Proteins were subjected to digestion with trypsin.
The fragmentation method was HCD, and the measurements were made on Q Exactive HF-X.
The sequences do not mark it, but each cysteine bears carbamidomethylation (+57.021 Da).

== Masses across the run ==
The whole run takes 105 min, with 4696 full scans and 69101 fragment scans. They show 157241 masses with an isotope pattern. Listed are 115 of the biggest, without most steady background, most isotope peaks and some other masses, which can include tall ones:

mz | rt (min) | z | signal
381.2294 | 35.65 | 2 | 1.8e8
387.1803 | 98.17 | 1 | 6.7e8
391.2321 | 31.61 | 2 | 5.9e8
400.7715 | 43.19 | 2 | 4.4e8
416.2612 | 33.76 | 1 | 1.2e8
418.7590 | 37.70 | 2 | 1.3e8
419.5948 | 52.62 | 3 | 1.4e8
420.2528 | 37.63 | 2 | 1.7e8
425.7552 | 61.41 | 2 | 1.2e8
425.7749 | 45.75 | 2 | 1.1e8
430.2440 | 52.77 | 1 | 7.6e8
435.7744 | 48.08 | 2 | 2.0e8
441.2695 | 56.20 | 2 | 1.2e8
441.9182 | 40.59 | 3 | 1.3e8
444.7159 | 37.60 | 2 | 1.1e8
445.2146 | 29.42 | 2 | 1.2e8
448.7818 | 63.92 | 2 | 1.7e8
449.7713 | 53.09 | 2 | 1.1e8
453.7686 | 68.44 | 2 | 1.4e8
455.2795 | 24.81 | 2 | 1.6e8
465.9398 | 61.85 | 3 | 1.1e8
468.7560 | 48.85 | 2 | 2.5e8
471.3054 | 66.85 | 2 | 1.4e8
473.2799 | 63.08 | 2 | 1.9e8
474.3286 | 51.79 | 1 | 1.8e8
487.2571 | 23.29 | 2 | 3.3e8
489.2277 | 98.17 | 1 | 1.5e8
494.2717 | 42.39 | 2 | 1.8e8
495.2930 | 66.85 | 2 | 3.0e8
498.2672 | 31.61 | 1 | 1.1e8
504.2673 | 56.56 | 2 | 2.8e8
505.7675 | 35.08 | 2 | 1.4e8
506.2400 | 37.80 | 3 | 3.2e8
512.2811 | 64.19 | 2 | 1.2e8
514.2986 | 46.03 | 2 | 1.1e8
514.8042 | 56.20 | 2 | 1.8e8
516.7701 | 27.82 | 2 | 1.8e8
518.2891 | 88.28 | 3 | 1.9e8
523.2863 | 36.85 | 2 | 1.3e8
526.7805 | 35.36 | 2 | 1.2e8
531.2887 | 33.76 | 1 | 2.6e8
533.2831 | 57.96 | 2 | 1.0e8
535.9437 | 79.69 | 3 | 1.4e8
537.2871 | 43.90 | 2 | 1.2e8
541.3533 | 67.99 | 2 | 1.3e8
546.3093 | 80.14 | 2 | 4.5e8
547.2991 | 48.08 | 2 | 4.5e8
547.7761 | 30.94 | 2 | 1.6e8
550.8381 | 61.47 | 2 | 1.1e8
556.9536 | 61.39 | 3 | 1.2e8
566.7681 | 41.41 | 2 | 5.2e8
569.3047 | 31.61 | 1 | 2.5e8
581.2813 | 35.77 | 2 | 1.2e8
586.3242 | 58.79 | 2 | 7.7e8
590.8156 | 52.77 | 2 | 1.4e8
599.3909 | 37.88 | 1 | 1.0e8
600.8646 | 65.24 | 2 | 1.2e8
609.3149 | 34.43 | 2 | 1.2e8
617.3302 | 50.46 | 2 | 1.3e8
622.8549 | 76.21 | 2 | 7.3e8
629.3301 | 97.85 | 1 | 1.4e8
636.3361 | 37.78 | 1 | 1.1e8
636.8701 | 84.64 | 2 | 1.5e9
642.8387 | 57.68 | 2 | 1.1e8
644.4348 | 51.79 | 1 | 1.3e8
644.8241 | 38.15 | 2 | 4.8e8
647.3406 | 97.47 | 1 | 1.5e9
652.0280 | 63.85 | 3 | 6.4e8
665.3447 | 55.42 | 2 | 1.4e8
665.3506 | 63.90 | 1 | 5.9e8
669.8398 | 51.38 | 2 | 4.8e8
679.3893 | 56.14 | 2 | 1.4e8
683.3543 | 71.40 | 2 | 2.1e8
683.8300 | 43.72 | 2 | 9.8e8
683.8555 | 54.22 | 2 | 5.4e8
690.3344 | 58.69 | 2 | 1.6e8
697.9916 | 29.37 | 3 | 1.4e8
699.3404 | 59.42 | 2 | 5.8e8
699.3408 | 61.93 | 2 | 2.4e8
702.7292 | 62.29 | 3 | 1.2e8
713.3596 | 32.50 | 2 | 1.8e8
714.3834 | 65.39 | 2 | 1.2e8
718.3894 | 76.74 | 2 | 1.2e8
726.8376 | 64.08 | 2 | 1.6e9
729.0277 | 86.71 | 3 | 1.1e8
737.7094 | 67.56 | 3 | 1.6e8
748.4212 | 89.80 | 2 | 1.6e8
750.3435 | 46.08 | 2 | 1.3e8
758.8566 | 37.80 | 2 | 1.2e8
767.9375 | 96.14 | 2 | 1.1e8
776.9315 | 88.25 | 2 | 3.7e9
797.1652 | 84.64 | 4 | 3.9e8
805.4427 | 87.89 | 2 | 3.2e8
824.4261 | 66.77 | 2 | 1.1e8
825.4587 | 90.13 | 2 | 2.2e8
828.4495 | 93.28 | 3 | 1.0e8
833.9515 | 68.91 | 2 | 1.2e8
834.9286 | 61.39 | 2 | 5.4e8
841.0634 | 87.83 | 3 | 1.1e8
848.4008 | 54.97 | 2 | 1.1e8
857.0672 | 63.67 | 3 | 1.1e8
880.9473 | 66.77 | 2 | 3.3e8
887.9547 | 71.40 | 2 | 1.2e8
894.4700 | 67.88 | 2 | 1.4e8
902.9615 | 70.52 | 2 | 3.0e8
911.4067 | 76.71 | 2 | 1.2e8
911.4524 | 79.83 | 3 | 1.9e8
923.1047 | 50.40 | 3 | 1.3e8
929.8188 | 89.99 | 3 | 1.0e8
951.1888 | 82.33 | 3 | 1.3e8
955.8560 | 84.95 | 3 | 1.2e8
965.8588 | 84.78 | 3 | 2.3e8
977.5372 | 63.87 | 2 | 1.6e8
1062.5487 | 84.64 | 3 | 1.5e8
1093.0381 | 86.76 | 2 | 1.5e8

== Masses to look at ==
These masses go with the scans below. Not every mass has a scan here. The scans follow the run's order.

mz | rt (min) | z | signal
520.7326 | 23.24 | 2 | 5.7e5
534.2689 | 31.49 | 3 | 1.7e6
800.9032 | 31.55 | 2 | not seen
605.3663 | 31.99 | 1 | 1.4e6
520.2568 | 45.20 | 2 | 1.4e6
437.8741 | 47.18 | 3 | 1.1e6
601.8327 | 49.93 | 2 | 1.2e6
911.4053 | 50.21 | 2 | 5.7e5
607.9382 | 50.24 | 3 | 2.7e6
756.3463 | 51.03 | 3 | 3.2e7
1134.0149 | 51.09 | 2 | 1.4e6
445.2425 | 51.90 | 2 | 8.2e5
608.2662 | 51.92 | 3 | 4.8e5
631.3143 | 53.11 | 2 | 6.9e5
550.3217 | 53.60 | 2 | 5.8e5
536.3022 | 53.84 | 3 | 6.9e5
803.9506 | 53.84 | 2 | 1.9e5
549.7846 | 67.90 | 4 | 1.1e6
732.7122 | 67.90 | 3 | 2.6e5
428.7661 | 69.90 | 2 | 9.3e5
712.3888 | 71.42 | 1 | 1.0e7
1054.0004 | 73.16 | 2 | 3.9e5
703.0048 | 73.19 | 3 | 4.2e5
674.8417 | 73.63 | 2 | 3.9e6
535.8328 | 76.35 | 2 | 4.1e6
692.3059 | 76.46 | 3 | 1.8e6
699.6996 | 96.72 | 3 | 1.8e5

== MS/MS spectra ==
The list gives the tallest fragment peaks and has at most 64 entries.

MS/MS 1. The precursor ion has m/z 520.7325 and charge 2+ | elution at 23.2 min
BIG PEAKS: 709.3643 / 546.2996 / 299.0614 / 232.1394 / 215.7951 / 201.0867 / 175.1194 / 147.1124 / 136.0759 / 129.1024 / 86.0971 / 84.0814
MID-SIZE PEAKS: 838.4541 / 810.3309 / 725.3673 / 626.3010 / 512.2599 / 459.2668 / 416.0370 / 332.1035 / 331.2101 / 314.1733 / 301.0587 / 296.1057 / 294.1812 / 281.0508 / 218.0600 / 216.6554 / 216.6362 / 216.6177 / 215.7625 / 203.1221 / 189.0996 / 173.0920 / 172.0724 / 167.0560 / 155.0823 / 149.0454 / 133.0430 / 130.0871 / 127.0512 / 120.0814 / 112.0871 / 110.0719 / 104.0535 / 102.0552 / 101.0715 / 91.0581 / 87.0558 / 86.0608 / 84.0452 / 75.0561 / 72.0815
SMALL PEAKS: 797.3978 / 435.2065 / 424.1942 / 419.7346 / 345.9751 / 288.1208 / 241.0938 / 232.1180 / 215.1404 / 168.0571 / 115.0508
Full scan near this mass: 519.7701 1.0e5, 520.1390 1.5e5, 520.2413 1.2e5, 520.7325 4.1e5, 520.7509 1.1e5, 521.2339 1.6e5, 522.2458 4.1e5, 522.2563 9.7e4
First choice: GGGCYSQVGR (confidence 99%)
Ions assigned: {"imm V": 72.0815, "imm Q-NH3": 84.0452, "a2": 87.0558, "imm Q": 101.0715, "imm R-NH3": 112.0871, "b2": 115.0508, "imm C(cam)": 133.0430, "imm Y": 136.0759, "b3": 172.0724, "y1": 175.1194, "y2": 232.1394, "y3": 331.2101, "b4": 332.1035, "y7++": 435.2065, "y4": 459.2668, "y5": 546.2996, "y6": 709.3643}

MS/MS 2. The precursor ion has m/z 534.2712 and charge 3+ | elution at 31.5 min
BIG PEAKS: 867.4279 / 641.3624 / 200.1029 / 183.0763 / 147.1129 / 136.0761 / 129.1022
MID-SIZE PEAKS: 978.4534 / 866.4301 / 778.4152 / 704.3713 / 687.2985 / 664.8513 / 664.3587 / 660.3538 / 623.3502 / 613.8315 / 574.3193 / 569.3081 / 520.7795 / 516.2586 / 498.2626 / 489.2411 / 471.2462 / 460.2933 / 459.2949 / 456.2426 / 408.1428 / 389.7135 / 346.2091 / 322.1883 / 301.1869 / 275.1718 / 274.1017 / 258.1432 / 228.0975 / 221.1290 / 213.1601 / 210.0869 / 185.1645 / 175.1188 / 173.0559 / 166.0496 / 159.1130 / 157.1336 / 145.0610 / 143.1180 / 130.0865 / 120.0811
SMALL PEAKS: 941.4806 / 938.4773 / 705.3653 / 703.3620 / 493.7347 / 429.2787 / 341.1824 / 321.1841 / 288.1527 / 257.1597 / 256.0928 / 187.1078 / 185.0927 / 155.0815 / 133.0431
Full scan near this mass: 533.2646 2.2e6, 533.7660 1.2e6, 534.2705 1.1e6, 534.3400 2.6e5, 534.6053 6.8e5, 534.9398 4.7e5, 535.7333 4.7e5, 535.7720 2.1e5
First choice: DGTTSVVYHPDKPGK (confidence 99%)
Ions assigned: {"y1-H2O": 129.1022, "y1-NH3": 130.0865, "imm Y": 136.0761, "a2": 145.0610, "y1": 147.1129, "b2": 173.0559, "y2-NH3": 187.1078, "b3-H2O": 256.0928, "b3": 274.1017, "int(TSV)": 288.1527, "y3": 301.1869, "y6++": 321.1841, "int(PDK)": 341.1824, "y7++": 389.7135, "y4": 429.2787, "y8++": 471.2462, "y9++": 520.7795, "y11++": 613.8315, "y6-H2O": 623.3502, "y6": 641.3624, "y12++": 664.3587, "y7": 778.4152, "y8": 941.4806}
Apparently also in the isolation window: AQYEDIAQK [z=2] - b2 200.1029, y2 275.1718, y3 346.2091, y4 459.2949, y5 574.3193, y6 703.3620, y7 866.4301

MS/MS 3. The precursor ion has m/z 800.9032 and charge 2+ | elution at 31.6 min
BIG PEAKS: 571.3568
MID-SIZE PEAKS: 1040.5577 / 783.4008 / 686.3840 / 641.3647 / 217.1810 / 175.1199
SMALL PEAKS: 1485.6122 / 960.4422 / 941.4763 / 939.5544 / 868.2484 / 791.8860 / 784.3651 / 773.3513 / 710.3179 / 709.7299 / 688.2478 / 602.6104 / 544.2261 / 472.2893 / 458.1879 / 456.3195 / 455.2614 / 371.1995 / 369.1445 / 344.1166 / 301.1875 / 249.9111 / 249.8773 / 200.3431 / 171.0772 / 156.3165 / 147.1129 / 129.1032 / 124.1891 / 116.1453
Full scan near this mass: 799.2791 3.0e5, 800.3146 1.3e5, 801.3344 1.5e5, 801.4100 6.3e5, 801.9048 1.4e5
Same neutral mass as scan 2, in a different charge state and at about the same time. Recurring here: that scan's y1, y3, y6 and y8.
First choice: DGTTSVVYHPDKPGK (confidence 90%)
Ions assigned: {"y1-H2O": 129.1032, "y1": 147.1129, "y3": 301.1875, "y6": 641.3647, "precursor-H2O++": 791.8860, "y8": 941.4763, "b9": 960.4422, "y9": 1040.5577}

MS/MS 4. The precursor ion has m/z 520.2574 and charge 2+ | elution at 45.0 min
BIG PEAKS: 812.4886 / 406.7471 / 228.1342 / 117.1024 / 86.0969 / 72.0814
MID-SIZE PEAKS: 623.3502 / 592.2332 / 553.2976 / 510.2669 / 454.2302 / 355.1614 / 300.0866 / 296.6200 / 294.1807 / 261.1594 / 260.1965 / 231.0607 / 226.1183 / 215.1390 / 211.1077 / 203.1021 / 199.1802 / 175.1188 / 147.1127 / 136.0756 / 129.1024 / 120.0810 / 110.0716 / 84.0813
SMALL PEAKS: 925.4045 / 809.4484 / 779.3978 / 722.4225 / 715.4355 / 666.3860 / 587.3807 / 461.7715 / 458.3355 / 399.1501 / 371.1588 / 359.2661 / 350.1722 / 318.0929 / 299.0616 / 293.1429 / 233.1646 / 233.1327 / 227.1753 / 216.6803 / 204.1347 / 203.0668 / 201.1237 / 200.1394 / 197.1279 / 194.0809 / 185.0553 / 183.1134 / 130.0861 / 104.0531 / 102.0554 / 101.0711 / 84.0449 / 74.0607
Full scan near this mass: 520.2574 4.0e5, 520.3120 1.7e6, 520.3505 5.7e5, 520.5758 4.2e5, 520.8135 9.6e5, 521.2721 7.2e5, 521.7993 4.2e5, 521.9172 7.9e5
First choice: DDSVITAYR (confidence 99%)
Ions assigned: {"imm V": 72.0814, "imm T": 74.0607, "imm L/I": 86.0969, "imm Y": 136.0756, "y1": 175.1188, "a2": 203.0668, "b2": 231.0607, "b3": 318.0929, "b4-H2O": 399.1501, "y8-NH3++": 454.2302, "y4": 510.2669, "y5": 623.3502, "y6": 722.4225, "y7": 809.4484}

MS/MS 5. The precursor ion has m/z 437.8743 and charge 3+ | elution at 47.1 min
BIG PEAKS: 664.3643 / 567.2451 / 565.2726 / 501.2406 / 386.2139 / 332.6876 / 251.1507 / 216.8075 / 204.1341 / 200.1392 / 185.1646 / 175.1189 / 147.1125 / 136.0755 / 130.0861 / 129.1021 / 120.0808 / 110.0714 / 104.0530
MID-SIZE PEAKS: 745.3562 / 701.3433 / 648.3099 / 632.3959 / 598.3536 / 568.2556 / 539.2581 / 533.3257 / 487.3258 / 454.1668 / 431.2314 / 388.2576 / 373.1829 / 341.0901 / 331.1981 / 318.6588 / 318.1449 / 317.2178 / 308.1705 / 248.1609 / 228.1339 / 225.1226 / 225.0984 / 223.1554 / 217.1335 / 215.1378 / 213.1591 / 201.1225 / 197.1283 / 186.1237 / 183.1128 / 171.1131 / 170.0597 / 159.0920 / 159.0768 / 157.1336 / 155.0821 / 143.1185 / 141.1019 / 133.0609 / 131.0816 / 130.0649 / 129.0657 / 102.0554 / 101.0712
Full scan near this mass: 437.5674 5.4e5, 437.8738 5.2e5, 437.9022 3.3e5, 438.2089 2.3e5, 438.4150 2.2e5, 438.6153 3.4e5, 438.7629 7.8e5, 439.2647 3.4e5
First choice: no confident match

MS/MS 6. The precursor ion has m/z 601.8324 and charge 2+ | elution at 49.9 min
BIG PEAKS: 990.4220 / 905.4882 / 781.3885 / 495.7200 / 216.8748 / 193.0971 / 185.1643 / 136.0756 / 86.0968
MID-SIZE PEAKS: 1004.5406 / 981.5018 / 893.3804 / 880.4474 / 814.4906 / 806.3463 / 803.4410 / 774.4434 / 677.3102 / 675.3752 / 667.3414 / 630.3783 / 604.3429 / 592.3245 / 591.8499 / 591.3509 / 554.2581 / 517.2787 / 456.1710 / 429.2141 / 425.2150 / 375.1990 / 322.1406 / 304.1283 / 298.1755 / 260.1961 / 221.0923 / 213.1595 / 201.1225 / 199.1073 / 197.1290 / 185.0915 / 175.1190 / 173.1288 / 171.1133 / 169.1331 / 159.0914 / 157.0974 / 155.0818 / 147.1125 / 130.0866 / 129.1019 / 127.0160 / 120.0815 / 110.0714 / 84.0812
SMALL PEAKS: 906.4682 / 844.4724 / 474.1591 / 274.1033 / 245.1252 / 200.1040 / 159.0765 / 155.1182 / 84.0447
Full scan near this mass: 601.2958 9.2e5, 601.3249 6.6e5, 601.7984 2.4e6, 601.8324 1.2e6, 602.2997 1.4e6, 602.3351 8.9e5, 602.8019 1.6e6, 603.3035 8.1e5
First choice: TPVMVATSVAAR (confidence 99%)
Ions assigned: {"a2": 171.1133, "y1": 175.1190, "b2": 199.1073, "b3": 298.1755, "b4": 429.2141, "y6": 604.3429, "y7": 675.3752, "y8": 774.4434, "y9": 905.4882, "y10": 1004.5406}

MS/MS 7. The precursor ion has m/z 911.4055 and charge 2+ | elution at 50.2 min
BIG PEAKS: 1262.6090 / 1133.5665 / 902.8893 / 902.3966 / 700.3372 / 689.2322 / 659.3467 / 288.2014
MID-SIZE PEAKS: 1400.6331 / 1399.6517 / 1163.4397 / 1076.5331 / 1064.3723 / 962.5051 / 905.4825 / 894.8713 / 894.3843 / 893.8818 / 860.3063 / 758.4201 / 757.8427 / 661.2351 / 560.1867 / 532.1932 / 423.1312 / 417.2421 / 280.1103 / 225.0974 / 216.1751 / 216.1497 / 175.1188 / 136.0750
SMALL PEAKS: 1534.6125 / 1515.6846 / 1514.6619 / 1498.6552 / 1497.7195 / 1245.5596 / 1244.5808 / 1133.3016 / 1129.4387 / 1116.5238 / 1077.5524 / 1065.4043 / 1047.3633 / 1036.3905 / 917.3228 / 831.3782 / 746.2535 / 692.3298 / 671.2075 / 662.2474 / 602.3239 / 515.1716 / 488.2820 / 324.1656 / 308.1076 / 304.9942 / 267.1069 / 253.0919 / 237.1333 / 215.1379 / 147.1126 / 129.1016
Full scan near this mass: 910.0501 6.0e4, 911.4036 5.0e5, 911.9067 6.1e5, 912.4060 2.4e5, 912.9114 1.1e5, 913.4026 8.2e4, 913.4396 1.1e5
First choice: CFDHEGNGFVGNAEIR (confidence 99%)
Ions assigned: {"y1": 175.1188, "int(DH-CO)": 225.0974, "int(DH)": 253.0919, "int(HE)": 267.1069, "a2": 280.1103, "y2": 288.2014, "b2": 308.1076, "y3": 417.2421, "b3": 423.1312, "y4": 488.2820, "a4": 532.1932, "b4": 560.1867, "y5": 602.3239, "y6": 659.3467, "a5": 661.2351, "b5": 689.2322, "y13++": 700.3372, "b6": 746.2535, "y14++": 757.8427, "y7": 758.4201, "y15++": 831.3782, "b7": 860.3063, "precursor-H2O++": 902.3966, "precursor-NH3++": 902.8893, "y8": 905.4825, "b8": 917.3228, "y9": 962.5051, "a9": 1036.3905, "b9-NH3": 1047.3633, "b9": 1064.3723, "y10": 1076.5331, "y11-NH3": 1116.5238, "y11": 1133.5665, "b10": 1163.4397, "y12-H2O": 1244.5808, "y12": 1262.6090, "y13": 1399.6517, "b14": 1534.6125}

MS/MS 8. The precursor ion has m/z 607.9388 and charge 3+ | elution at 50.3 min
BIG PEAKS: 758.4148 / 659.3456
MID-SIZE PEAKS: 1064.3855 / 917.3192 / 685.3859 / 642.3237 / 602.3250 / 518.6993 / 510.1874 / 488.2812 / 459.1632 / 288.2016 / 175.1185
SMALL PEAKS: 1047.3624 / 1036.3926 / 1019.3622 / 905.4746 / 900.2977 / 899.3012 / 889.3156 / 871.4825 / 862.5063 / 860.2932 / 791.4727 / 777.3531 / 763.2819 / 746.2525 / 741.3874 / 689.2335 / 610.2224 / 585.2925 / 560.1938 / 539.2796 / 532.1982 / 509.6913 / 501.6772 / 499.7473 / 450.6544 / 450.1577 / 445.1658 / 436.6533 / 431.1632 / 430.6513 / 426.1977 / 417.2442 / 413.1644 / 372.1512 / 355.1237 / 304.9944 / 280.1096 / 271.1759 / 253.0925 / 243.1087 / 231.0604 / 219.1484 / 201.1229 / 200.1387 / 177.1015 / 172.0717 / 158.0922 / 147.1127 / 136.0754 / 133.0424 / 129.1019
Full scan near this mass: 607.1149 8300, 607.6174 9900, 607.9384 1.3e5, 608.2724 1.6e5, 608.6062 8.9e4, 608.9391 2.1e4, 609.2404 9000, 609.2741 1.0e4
The same neutral mass as scan 7, in a different charge state and at about the same time. Shared peaks include scan 7's y1, y2, y3, y4, y5, y6, y7 and y8.
First choice: CFDHEGNGFVGNAEIR (confidence 99%)
Ions assigned: {"a1": 133.0424, "y1-NH3": 158.0922, "int(GN)": 172.0717, "y1": 175.1185, "int(GNA)": 243.1087, "int(DH)": 253.0925, "y2-NH3": 271.1759, "a2": 280.1096, "y2": 288.2016, "int(GNAE)": 372.1512, "y3": 417.2442, "b7++": 430.6513, "b8-H2O++": 450.1577, "b8-NH3++": 450.6544, "b8++": 459.1632, "y4": 488.2812, "a4": 532.1982, "b4": 560.1938, "y5-NH3": 585.2925, "y5": 602.3250, "y6-NH3": 642.3237, "y6": 659.3456, "b5": 689.2335, "y7-NH3": 741.3874, "b6": 746.2525, "y7": 758.4148, "b7": 860.2932, "b8-H2O": 899.3012, "b8-NH3": 900.2977, "y8": 905.4746, "b8": 917.3192, "a9": 1036.3926, "b9-NH3": 1047.3624, "b9": 1064.3855}

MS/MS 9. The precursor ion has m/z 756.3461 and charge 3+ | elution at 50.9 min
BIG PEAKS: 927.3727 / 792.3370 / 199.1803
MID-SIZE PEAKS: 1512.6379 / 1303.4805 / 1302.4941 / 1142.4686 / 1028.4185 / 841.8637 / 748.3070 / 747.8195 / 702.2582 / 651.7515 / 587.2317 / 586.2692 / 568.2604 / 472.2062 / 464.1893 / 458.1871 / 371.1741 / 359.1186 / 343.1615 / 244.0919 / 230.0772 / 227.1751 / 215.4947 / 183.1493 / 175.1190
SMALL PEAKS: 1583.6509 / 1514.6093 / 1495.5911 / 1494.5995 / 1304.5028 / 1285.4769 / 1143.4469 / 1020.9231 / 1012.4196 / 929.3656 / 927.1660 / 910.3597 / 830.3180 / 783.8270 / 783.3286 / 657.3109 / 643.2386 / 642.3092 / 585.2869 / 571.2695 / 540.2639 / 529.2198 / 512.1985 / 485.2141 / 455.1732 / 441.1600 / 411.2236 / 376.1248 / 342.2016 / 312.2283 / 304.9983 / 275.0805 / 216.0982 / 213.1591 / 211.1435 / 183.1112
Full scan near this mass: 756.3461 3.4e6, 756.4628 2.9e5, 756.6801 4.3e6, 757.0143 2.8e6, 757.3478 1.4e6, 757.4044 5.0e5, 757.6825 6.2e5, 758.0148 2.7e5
First choice: ILDNEVAPICNTPQDDCHR (confidence 99%)
Ions assigned: {"y1": 175.1190, "int(PI-CO)": 183.1493, "a2": 199.1803, "int(PI)": 211.1435, "int(NT)": 216.0982, "b2": 227.1751, "int(DN)": 230.0772, "int(NE)": 244.0919, "int(CN)": 275.0805, "b3": 342.2016, "int(LDN)": 343.1615, "int(DNE)": 359.1186, "int(PIC)": 371.1741, "int(CNT)": 376.1248, "y3-NH3": 455.1732, "int(DNEV)": 458.1871, "y7++": 464.1893, "y3": 472.2062, "int(PICN)": 485.2141, "b5-NH3": 568.2604, "b5": 585.2869, "y4": 587.2317, "y10-NH3++": 643.2386, "y10++": 651.7515, "y5": 702.2582, "y12-H2O++": 747.8195, "y12-NH3++": 748.3070, "y13-H2O++": 783.3286, "y13-NH3++": 783.8270, "y13++": 792.3370, "y6": 830.3180, "y14++": 841.8637, "y7": 927.3727, "y17-NH3++": 1012.4196, "y17++": 1020.9231, "y8": 1028.4185, "y9": 1142.4686, "y10-NH3": 1285.4769, "y10": 1302.4941, "y12-H2O": 1494.5995, "y12-NH3": 1495.5911, "y12": 1512.6379, "y13": 1583.6509}

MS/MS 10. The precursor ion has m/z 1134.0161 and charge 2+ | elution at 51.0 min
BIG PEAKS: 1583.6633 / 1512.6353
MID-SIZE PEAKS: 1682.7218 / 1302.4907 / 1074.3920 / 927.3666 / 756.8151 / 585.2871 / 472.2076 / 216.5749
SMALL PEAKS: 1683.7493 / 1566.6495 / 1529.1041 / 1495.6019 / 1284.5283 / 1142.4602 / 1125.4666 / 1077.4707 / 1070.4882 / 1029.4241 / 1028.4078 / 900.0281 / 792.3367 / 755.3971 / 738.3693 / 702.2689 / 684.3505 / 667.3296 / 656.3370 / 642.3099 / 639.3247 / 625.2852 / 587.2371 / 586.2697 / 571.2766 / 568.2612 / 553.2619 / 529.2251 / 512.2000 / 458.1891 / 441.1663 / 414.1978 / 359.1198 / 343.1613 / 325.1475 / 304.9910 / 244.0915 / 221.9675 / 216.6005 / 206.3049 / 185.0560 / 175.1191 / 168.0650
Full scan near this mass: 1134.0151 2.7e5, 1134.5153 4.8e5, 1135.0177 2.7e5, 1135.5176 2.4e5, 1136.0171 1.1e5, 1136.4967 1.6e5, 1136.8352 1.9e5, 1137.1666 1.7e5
Same neutral mass as scan 9, at another charge and at about the same time. Shared peaks include that scan's y5, y7, y8, y9, y10, y12, y13 and y13++.
First choice: ILDNEVAPICNTPQDDCHR (confidence 99%)
Ions assigned: {"y1": 175.1191, "int(NE)": 244.0915, "int(LDN)": 343.1613, "int(DNE)": 359.1198, "int(NEVA)": 414.1978, "int(DNEV)": 458.1891, "y3": 472.2076, "b5-NH3": 568.2612, "b5": 585.2871, "y4": 587.2371, "b6-NH3": 667.3296, "b6": 684.3505, "y5": 702.2689, "b7-NH3": 738.3693, "b7": 755.3971, "y12++": 756.8151, "y13++": 792.3367, "y7": 927.3666, "y8": 1028.4078, "y18++": 1077.4707, "y9": 1142.4602, "y10": 1302.4907, "y12-NH3": 1495.6019, "y12": 1512.6353, "y13-NH3": 1566.6495, "y13": 1583.6633, "y14": 1682.7218}

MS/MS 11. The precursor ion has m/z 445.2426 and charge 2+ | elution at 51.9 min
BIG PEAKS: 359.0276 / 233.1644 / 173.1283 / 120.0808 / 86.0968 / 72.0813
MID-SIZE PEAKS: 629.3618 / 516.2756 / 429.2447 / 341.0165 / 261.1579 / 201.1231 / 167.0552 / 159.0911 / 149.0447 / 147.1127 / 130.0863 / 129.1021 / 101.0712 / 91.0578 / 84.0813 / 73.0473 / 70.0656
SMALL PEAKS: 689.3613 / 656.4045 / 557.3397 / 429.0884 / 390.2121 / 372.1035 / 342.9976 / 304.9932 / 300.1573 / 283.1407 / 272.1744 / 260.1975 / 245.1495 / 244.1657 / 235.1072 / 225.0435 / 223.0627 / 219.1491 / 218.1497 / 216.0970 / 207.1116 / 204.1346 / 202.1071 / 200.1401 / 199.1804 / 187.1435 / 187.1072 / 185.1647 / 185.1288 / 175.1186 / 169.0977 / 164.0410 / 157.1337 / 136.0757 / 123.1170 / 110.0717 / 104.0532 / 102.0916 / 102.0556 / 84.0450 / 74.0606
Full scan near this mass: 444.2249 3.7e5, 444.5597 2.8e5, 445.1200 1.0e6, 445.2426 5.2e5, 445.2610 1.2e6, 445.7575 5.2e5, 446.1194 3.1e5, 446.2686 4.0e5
First choice: TVDALWGK (confidence 45%) or anything else (confidence 55%)
Ions assigned: {"imm V": 72.0813, "a1": 74.0606, "imm K-NH3": 84.0813, "imm L/I": 86.0968, "y1-H2O": 129.1021, "y1-NH3": 130.0863, "y1": 147.1127, "imm W": 159.0911, "a2": 173.1283, "y2-NH3": 187.1072, "b2": 201.1231, "y2": 204.1346, "int(DAL)": 300.1573, "y3": 390.2121, "y6": 689.3613}

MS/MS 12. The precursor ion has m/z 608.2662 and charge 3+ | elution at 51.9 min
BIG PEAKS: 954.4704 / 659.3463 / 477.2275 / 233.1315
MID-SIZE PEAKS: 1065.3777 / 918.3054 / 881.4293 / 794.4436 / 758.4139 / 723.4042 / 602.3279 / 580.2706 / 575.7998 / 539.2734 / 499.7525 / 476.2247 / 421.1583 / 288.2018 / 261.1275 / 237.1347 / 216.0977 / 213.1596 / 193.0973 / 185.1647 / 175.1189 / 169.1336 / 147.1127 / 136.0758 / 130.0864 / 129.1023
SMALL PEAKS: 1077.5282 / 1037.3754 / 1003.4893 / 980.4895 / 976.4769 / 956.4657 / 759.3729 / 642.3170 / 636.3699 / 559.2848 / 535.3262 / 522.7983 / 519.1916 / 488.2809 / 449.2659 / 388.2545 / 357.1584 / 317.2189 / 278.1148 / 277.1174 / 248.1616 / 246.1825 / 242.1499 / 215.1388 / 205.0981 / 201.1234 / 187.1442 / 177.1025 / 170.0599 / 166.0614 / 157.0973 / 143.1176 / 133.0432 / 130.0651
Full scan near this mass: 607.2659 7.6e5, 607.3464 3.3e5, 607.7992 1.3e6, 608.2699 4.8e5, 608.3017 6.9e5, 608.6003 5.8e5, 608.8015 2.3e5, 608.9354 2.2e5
Compared with scan 7, this peptide measures about 0.98 Da heavier. Recurring here: that scan's y1, y2, y4, y5, y6 and y7. Moved by the same mass: that scan's b8 to 918.3054, y10 to 1077.5282.
First choice: CFDHEGN(+0.98)GFVGNAEIR (confidence 95%)
Ions assigned: {"a1": 133.0432, "y1": 175.1189, "y2": 288.2018, "y4": 488.2809, "y10++": 539.2734, "y5": 602.3279, "y6-NH3": 642.3170, "y6": 659.3463, "y7": 758.4139, "b8": 918.3054, "a9": 1037.3754, "b9": 1065.3777, "y10": 1077.5282}

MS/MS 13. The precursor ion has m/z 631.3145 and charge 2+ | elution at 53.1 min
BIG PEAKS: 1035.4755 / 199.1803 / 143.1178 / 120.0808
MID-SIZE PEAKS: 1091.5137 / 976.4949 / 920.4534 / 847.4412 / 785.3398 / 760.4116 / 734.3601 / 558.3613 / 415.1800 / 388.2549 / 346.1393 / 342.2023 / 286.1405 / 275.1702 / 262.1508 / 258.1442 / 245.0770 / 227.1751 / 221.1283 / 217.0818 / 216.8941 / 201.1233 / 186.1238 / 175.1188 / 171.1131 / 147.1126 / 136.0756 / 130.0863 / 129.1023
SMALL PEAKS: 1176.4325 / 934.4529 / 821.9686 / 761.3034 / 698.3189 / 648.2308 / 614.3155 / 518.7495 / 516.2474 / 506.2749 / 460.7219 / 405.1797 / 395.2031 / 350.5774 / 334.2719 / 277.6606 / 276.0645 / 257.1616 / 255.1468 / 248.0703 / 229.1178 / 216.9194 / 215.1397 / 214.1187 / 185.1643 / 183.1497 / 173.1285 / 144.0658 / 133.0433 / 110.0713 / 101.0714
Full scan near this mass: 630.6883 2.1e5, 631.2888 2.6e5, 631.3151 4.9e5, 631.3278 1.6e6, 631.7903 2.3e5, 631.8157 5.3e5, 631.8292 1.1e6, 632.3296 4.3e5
First choice: AVDEINNMISR (confidence 99%)
Ions assigned: {"a2": 143.1178, "b2": 171.1131, "y1": 175.1188, "a3": 258.1442, "y2": 262.1508, "b3": 286.1405, "b4": 415.1800, "y4": 506.2749, "y6": 734.3601, "y7": 847.4412, "y8": 976.4949, "y9": 1091.5137}

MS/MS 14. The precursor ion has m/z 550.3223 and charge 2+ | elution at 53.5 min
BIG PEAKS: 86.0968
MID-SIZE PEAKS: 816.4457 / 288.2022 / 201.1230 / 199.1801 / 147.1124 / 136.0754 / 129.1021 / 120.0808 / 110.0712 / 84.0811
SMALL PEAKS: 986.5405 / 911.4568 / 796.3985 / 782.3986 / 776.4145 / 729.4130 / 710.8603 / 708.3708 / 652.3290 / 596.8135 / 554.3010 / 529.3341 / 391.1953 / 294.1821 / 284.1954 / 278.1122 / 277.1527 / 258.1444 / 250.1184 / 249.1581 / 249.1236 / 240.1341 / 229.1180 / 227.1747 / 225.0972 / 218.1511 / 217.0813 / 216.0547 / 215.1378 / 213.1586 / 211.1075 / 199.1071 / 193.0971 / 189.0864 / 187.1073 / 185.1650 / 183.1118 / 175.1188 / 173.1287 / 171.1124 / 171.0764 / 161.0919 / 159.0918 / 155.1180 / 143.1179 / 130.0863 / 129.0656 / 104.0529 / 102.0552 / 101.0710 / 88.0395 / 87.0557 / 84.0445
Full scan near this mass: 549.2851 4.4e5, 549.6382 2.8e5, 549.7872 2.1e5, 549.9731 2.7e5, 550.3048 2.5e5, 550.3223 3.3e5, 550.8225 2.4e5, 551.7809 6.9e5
First choice: LGISAEPTLAK (confidence 99%)
Ions assigned: {"imm E-H2O": 84.0445, "imm K-NH3": 84.0811, "imm L/I": 86.0968, "imm E": 102.0552, "y1-H2O": 129.1021, "y1-NH3": 130.0863, "a2": 143.1179, "y1": 147.1124, "b2": 171.1124, "int(PT)": 199.1071, "y2-NH3": 201.1230, "int(TL)": 215.1378, "y2": 218.1511, "int(GIS-H2O)": 240.1341, "int(GIS)": 258.1444, "b3": 284.1954, "y5": 529.3341, "y7": 729.4130, "y8": 816.4457, "y10": 986.5405}

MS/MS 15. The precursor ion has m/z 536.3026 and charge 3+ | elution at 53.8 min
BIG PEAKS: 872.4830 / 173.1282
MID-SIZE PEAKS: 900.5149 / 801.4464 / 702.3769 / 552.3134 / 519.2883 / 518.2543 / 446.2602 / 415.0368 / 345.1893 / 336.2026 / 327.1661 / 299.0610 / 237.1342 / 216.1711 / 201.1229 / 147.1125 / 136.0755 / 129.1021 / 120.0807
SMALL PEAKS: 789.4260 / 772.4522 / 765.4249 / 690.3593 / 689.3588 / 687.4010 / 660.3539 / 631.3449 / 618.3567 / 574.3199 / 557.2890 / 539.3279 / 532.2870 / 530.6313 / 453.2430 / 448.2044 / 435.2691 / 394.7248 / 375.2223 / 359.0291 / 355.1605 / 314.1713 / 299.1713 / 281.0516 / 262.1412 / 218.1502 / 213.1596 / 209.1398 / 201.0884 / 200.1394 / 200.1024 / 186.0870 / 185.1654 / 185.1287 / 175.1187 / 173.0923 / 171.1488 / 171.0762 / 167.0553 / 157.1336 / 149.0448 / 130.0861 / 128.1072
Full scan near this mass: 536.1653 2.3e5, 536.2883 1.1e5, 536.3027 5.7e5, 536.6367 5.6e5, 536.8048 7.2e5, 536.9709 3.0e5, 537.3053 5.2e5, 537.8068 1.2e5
First choice: QSGVVVHVVAIGNEAK (confidence 99%)
Ions assigned: {"y1-H2O": 129.1021, "y1-NH3": 130.0861, "y1": 147.1125, "y2-H2O": 200.1394, "y2-NH3": 201.1229, "y2": 218.1502, "int(VVH)": 336.2026, "b7-H2O++": 345.1893, "b4-NH3": 355.1605, "b8-H2O++": 394.7248, "int(VVVH)": 435.2691, "b5-H2O": 453.2430, "y5": 518.2543, "y10++": 519.2883, "precursor-NH3+++": 530.6313, "b6-H2O": 552.3134, "y12++": 618.3567, "y6": 631.3449, "y14-H2O++": 687.4010, "b7-NH3": 690.3593, "y7": 702.3769, "b8-NH3": 789.4260, "y8": 801.4464, "y9": 900.5149}

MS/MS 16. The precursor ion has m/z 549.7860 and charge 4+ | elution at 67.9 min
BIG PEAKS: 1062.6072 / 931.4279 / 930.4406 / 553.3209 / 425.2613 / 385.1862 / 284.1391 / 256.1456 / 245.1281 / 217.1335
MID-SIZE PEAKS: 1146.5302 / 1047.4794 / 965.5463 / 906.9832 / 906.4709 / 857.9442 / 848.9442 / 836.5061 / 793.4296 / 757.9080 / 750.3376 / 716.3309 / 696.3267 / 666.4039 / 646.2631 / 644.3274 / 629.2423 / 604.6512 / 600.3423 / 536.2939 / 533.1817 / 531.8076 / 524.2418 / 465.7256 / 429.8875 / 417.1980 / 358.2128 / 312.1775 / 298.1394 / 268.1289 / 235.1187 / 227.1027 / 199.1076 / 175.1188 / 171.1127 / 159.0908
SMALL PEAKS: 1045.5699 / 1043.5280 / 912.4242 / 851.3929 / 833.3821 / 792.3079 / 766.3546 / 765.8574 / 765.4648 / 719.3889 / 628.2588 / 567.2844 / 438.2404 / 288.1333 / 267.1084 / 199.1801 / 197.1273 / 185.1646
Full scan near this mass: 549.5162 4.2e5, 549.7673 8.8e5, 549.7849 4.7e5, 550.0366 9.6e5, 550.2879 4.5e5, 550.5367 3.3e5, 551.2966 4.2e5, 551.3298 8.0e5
First choice: PWTPEASVEHPEAVLQLHR (confidence 99%)
Ions assigned: {"imm W": 159.0908, "int(AV)": 171.1127, "y1": 175.1188, "int(TP)": 199.1076, "int(PE)": 227.1027, "int(HP)": 235.1187, "a2": 256.1456, "int(EH)": 267.1084, "b2": 284.1391, "int(WT)": 288.1333, "int(PEA)": 298.1394, "y2": 312.1775, "b3": 385.1862, "y3": 425.2613, "y9++": 531.8076, "y4-NH3": 536.2939, "y4": 553.3209, "y10++": 600.3423, "y16+++": 604.6512, "y5": 666.4039, "b13++": 716.3309, "y13++": 757.9080, "y6": 765.4648, "b14++": 765.8574, "b14++ isotope": 766.3546, "y14++": 793.4296, "y7": 836.5061, "y15-H2O++": 848.9442, "y15++": 857.9442, "y16++": 906.4709, "y8": 965.5463, "y9-NH3": 1045.5699, "y9": 1062.6072}

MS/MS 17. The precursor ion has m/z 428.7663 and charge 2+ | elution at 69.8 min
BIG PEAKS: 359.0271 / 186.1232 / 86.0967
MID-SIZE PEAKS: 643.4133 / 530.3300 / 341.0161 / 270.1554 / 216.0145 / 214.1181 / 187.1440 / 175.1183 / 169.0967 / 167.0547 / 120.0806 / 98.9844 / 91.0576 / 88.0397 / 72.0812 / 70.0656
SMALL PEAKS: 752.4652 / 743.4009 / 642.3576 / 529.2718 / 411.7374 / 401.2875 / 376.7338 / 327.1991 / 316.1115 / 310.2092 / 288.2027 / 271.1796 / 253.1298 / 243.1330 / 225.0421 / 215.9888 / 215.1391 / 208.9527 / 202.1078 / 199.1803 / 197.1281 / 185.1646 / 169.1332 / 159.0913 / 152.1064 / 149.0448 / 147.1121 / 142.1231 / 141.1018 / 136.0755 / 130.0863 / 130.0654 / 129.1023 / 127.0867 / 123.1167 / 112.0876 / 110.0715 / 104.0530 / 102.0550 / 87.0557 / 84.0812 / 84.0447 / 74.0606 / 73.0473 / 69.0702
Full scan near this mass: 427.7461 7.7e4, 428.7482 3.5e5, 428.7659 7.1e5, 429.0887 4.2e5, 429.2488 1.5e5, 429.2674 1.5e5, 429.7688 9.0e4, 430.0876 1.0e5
First choice: NVLELLR (confidence 95%)
Ions assigned: {"imm V": 72.0812, "imm E-H2O": 84.0447, "imm L/I": 86.0967, "a1": 87.0557, "imm E": 102.0550, "imm R-NH3": 112.0876, "y1": 175.1183, "a2": 186.1232, "b2": 214.1181, "int(LE-CO)": 215.1391, "int(LE)": 243.1330, "y2-NH3": 271.1796, "y2": 288.2027, "b3": 327.1991, "y3": 401.2875, "y4": 530.3300, "y5": 643.4133}

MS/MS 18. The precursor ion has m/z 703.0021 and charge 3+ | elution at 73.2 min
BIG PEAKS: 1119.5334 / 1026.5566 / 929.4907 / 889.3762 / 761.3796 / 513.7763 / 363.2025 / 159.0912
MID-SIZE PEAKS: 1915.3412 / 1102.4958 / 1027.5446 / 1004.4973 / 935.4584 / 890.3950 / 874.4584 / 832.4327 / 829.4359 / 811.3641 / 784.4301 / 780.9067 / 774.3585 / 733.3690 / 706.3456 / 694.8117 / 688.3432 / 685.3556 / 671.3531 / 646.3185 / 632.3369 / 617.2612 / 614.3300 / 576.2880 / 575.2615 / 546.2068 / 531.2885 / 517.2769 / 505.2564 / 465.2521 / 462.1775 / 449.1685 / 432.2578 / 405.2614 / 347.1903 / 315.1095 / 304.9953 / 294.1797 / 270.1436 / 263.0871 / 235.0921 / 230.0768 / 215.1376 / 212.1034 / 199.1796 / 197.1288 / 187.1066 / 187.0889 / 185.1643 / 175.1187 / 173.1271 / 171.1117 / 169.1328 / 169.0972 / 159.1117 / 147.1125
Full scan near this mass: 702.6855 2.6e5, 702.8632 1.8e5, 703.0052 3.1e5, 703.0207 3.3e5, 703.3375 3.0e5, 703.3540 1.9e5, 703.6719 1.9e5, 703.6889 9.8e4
First choice: PGCFIAGADVNMLNAAGTAEK (confidence 99%)
Ions assigned: {"y1": 147.1125, "b3": 315.1095, "y3": 347.1903, "b4": 462.1775, "y5": 505.2564, "b5": 575.2615, "y6": 576.2880, "y8": 761.3796, "b8": 774.3585, "y9": 874.4584, "b9": 889.3762, "b11": 1102.4958, "y11": 1119.5334}

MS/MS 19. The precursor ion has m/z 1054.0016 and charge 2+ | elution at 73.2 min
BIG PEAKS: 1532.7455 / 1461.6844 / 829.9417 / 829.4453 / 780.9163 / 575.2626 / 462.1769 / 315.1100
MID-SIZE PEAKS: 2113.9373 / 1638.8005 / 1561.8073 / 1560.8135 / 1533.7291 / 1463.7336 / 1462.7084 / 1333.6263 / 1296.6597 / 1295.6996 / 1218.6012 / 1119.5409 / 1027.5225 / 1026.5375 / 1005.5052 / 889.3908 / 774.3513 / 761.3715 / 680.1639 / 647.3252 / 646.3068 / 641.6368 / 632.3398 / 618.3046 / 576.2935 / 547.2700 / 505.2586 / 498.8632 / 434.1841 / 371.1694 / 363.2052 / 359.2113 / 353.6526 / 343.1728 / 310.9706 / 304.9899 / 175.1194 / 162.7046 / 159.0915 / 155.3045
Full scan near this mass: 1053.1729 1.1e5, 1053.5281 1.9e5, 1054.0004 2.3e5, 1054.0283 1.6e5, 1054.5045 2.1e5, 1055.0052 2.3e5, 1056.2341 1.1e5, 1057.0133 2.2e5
Same neutral mass as scan 18, at another charge and at about the same time. Recurring here: that scan's b4, b5, b8, b9, y5, y6, y8 and y11.
First choice: PGCFIAGADVNMLNAAGTAEK (confidence 99%)
Ions assigned: {"b3": 315.1100, "a4": 434.1841, "b4": 462.1769, "y5": 505.2586, "b5": 575.2626, "y6": 576.2935, "a6": 618.3046, "b6": 646.3068, "y7": 647.3252, "y8": 761.3715, "b8": 774.3513, "b9": 889.3908, "y10": 1005.5052, "y11": 1119.5409, "y12": 1218.6012, "y13": 1333.6263, "y15": 1461.6844, "y16": 1532.7455}

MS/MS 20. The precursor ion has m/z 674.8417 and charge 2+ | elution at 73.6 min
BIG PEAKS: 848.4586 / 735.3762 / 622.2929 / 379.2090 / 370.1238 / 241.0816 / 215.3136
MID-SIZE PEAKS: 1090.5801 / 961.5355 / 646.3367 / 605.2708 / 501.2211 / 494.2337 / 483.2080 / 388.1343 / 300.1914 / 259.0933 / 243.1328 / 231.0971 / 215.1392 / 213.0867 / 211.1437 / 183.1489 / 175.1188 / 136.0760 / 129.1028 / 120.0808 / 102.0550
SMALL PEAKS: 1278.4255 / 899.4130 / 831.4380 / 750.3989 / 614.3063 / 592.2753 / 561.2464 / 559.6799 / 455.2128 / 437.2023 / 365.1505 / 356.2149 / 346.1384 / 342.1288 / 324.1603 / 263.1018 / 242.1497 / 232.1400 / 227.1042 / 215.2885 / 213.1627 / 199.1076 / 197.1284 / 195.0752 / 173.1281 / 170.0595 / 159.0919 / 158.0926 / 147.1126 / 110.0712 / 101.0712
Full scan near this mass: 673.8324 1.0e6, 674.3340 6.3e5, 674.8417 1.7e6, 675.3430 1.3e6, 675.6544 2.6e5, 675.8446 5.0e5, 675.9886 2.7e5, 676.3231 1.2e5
First choice: EEELLLQDFGR (confidence 99%)
Ions assigned: {"imm Q": 101.0712, "a1": 102.0550, "imm F": 120.0808, "y1-NH3": 158.0926, "y1": 175.1188, "int(EL-CO)": 215.1392, "a2": 231.0971, "y2": 232.1400, "b2-H2O": 241.0816, "int(LQ)": 242.1497, "int(EL)": 243.1328, "b2": 259.0933, "int(DF)": 263.1018, "int(ELL)": 356.2149, "b3-H2O": 370.1238, "y3": 379.2090, "b3": 388.1343, "b4-H2O": 483.2080, "y4": 494.2337, "b4": 501.2211, "y5-NH3": 605.2708, "b5": 614.3063, "y5": 622.2929, "y6": 735.3762, "y7-NH3": 831.4380, "y7": 848.4586, "y8": 961.5355, "y9": 1090.5801}

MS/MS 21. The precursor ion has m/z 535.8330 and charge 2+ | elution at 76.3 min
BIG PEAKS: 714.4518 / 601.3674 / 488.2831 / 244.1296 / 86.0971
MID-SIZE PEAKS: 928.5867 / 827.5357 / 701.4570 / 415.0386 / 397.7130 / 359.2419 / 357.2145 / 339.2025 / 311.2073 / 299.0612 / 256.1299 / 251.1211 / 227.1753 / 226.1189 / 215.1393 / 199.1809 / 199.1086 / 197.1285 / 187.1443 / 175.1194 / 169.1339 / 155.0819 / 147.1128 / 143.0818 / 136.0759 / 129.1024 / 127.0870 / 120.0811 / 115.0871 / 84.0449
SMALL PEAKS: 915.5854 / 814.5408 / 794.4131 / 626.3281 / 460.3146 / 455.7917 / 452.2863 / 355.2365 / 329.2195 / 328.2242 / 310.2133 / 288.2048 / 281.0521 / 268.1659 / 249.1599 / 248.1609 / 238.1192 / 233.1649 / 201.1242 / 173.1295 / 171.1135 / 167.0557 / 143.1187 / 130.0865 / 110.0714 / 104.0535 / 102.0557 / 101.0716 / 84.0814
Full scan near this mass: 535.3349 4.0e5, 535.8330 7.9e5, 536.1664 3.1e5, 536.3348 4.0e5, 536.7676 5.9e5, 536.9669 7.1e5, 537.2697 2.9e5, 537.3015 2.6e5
First choice: DKLLLEALR (confidence 98%)
Ions assigned: {"imm E-H2O": 84.0449, "imm K-NH3": 84.0814, "imm L/I": 86.0971, "imm E": 102.0557, "y1": 175.1194, "int(LL-CO)": 199.1809, "b2-H2O": 226.1189, "int(LL)": 227.1753, "b2": 244.1296, "y2": 288.2048, "a3": 329.2195, "b3-H2O": 339.2025, "b3": 357.2145, "y3": 359.2419, "b4-H2O": 452.2863, "y4": 488.2831, "y5": 601.3674, "y6": 714.4518, "y7": 827.5357}

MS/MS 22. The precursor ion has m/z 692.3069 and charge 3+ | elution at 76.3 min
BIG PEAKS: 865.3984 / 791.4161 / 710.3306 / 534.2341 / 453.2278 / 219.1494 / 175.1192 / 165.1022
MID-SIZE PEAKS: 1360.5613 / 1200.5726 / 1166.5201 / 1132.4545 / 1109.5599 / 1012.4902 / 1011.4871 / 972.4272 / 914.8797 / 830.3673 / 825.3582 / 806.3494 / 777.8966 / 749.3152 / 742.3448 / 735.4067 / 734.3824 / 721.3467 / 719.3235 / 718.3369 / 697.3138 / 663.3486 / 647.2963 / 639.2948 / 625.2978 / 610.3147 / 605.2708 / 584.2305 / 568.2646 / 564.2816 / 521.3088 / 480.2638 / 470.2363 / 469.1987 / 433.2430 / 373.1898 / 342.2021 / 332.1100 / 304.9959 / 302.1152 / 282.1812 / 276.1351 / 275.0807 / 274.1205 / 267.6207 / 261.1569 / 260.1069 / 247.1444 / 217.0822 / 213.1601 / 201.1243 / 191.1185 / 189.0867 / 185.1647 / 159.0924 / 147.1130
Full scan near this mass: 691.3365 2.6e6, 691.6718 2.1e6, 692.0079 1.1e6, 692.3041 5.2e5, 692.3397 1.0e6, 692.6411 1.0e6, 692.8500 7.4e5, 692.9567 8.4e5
First choice: FVTTEHDICFDAADFMR (confidence 99%)
Ions assigned: {"y1": 175.1192, "a2": 219.1494, "b2": 247.1444, "y3": 453.2278, "y5": 639.2948, "y6": 710.3306, "y12++": 749.3152, "y7": 825.3582, "b7": 830.3673, "y15++": 914.8797, "y8": 972.4272, "y9": 1132.4545, "y11": 1360.5613}

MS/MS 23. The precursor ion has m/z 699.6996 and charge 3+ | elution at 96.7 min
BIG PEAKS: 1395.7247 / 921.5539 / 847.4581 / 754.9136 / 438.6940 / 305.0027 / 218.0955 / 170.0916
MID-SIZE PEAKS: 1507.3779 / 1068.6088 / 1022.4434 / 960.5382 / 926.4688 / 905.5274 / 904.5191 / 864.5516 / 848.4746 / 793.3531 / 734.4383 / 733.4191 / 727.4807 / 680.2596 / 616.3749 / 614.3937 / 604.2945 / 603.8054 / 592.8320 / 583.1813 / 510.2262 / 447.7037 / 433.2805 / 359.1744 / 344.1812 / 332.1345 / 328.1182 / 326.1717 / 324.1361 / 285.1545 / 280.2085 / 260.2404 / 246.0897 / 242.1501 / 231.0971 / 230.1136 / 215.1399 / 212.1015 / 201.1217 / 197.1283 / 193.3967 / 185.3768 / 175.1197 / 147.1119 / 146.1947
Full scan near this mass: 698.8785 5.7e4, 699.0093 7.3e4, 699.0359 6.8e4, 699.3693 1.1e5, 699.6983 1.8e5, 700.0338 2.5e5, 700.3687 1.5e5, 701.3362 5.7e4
First choice: NMLTELPDDFGHLVNLLR (confidence 98%)
Ions assigned: {"y1": 175.1197, "a2": 218.0955, "b2": 246.0897, "int(LPD)": 326.1717, "int(LTE)": 344.1812, "b3": 359.1744, "y5": 614.3937, "y6": 727.4807, "y13++": 754.9136, "y7": 864.5516, "y8-NH3": 904.5191, "y8": 921.5539, "y12": 1395.7247}

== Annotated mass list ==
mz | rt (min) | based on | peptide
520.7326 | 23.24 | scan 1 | GGGCYSQVGR
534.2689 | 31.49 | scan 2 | DGTTSVVYHPDKPGK
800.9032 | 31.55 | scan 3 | DGTTSVVYHPDKPGK
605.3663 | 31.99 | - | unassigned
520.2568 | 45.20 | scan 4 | DDSVITAYR
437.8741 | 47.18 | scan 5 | unassigned
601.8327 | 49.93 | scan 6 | TPVMVATSVAAR
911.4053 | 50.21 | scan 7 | CFDHEGNGFVGNAEIR
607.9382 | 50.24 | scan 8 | CFDHEGNGFVGNAEIR
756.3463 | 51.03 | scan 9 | ILDNEVAPICNTPQDDCHR
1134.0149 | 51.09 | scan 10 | ILDNEVAPICNTPQDDCHR
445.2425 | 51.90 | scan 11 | TVDALWGK (only a guess)
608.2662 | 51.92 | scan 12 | CFDHEGN(+0.98)GFVGNAEIR
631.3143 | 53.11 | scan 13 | AVDEINNMISR
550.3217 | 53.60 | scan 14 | LGISAEPTLAK
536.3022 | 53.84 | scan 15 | QSGVVVHVVAIGNEAK
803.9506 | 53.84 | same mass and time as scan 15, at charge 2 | QSGVVVHVVAIGNEAK
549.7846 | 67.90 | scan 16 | PWTPEASVEHPEAVLQLHR
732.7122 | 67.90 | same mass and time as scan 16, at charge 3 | PWTPEASVEHPEAVLQLHR
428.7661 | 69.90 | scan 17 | NVLELLR
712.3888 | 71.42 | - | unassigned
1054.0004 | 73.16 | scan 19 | PGCFIAGADVNMLNAAGTAEK
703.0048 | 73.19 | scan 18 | PGCFIAGADVNMLNAAGTAEK
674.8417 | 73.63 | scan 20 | EEELLLQDFGR
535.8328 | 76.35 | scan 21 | DKLLLEALR
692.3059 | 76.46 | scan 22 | FVTTEHDICFDAADFMR
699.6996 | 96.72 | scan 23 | NMLTELPDDFGHLVNLLR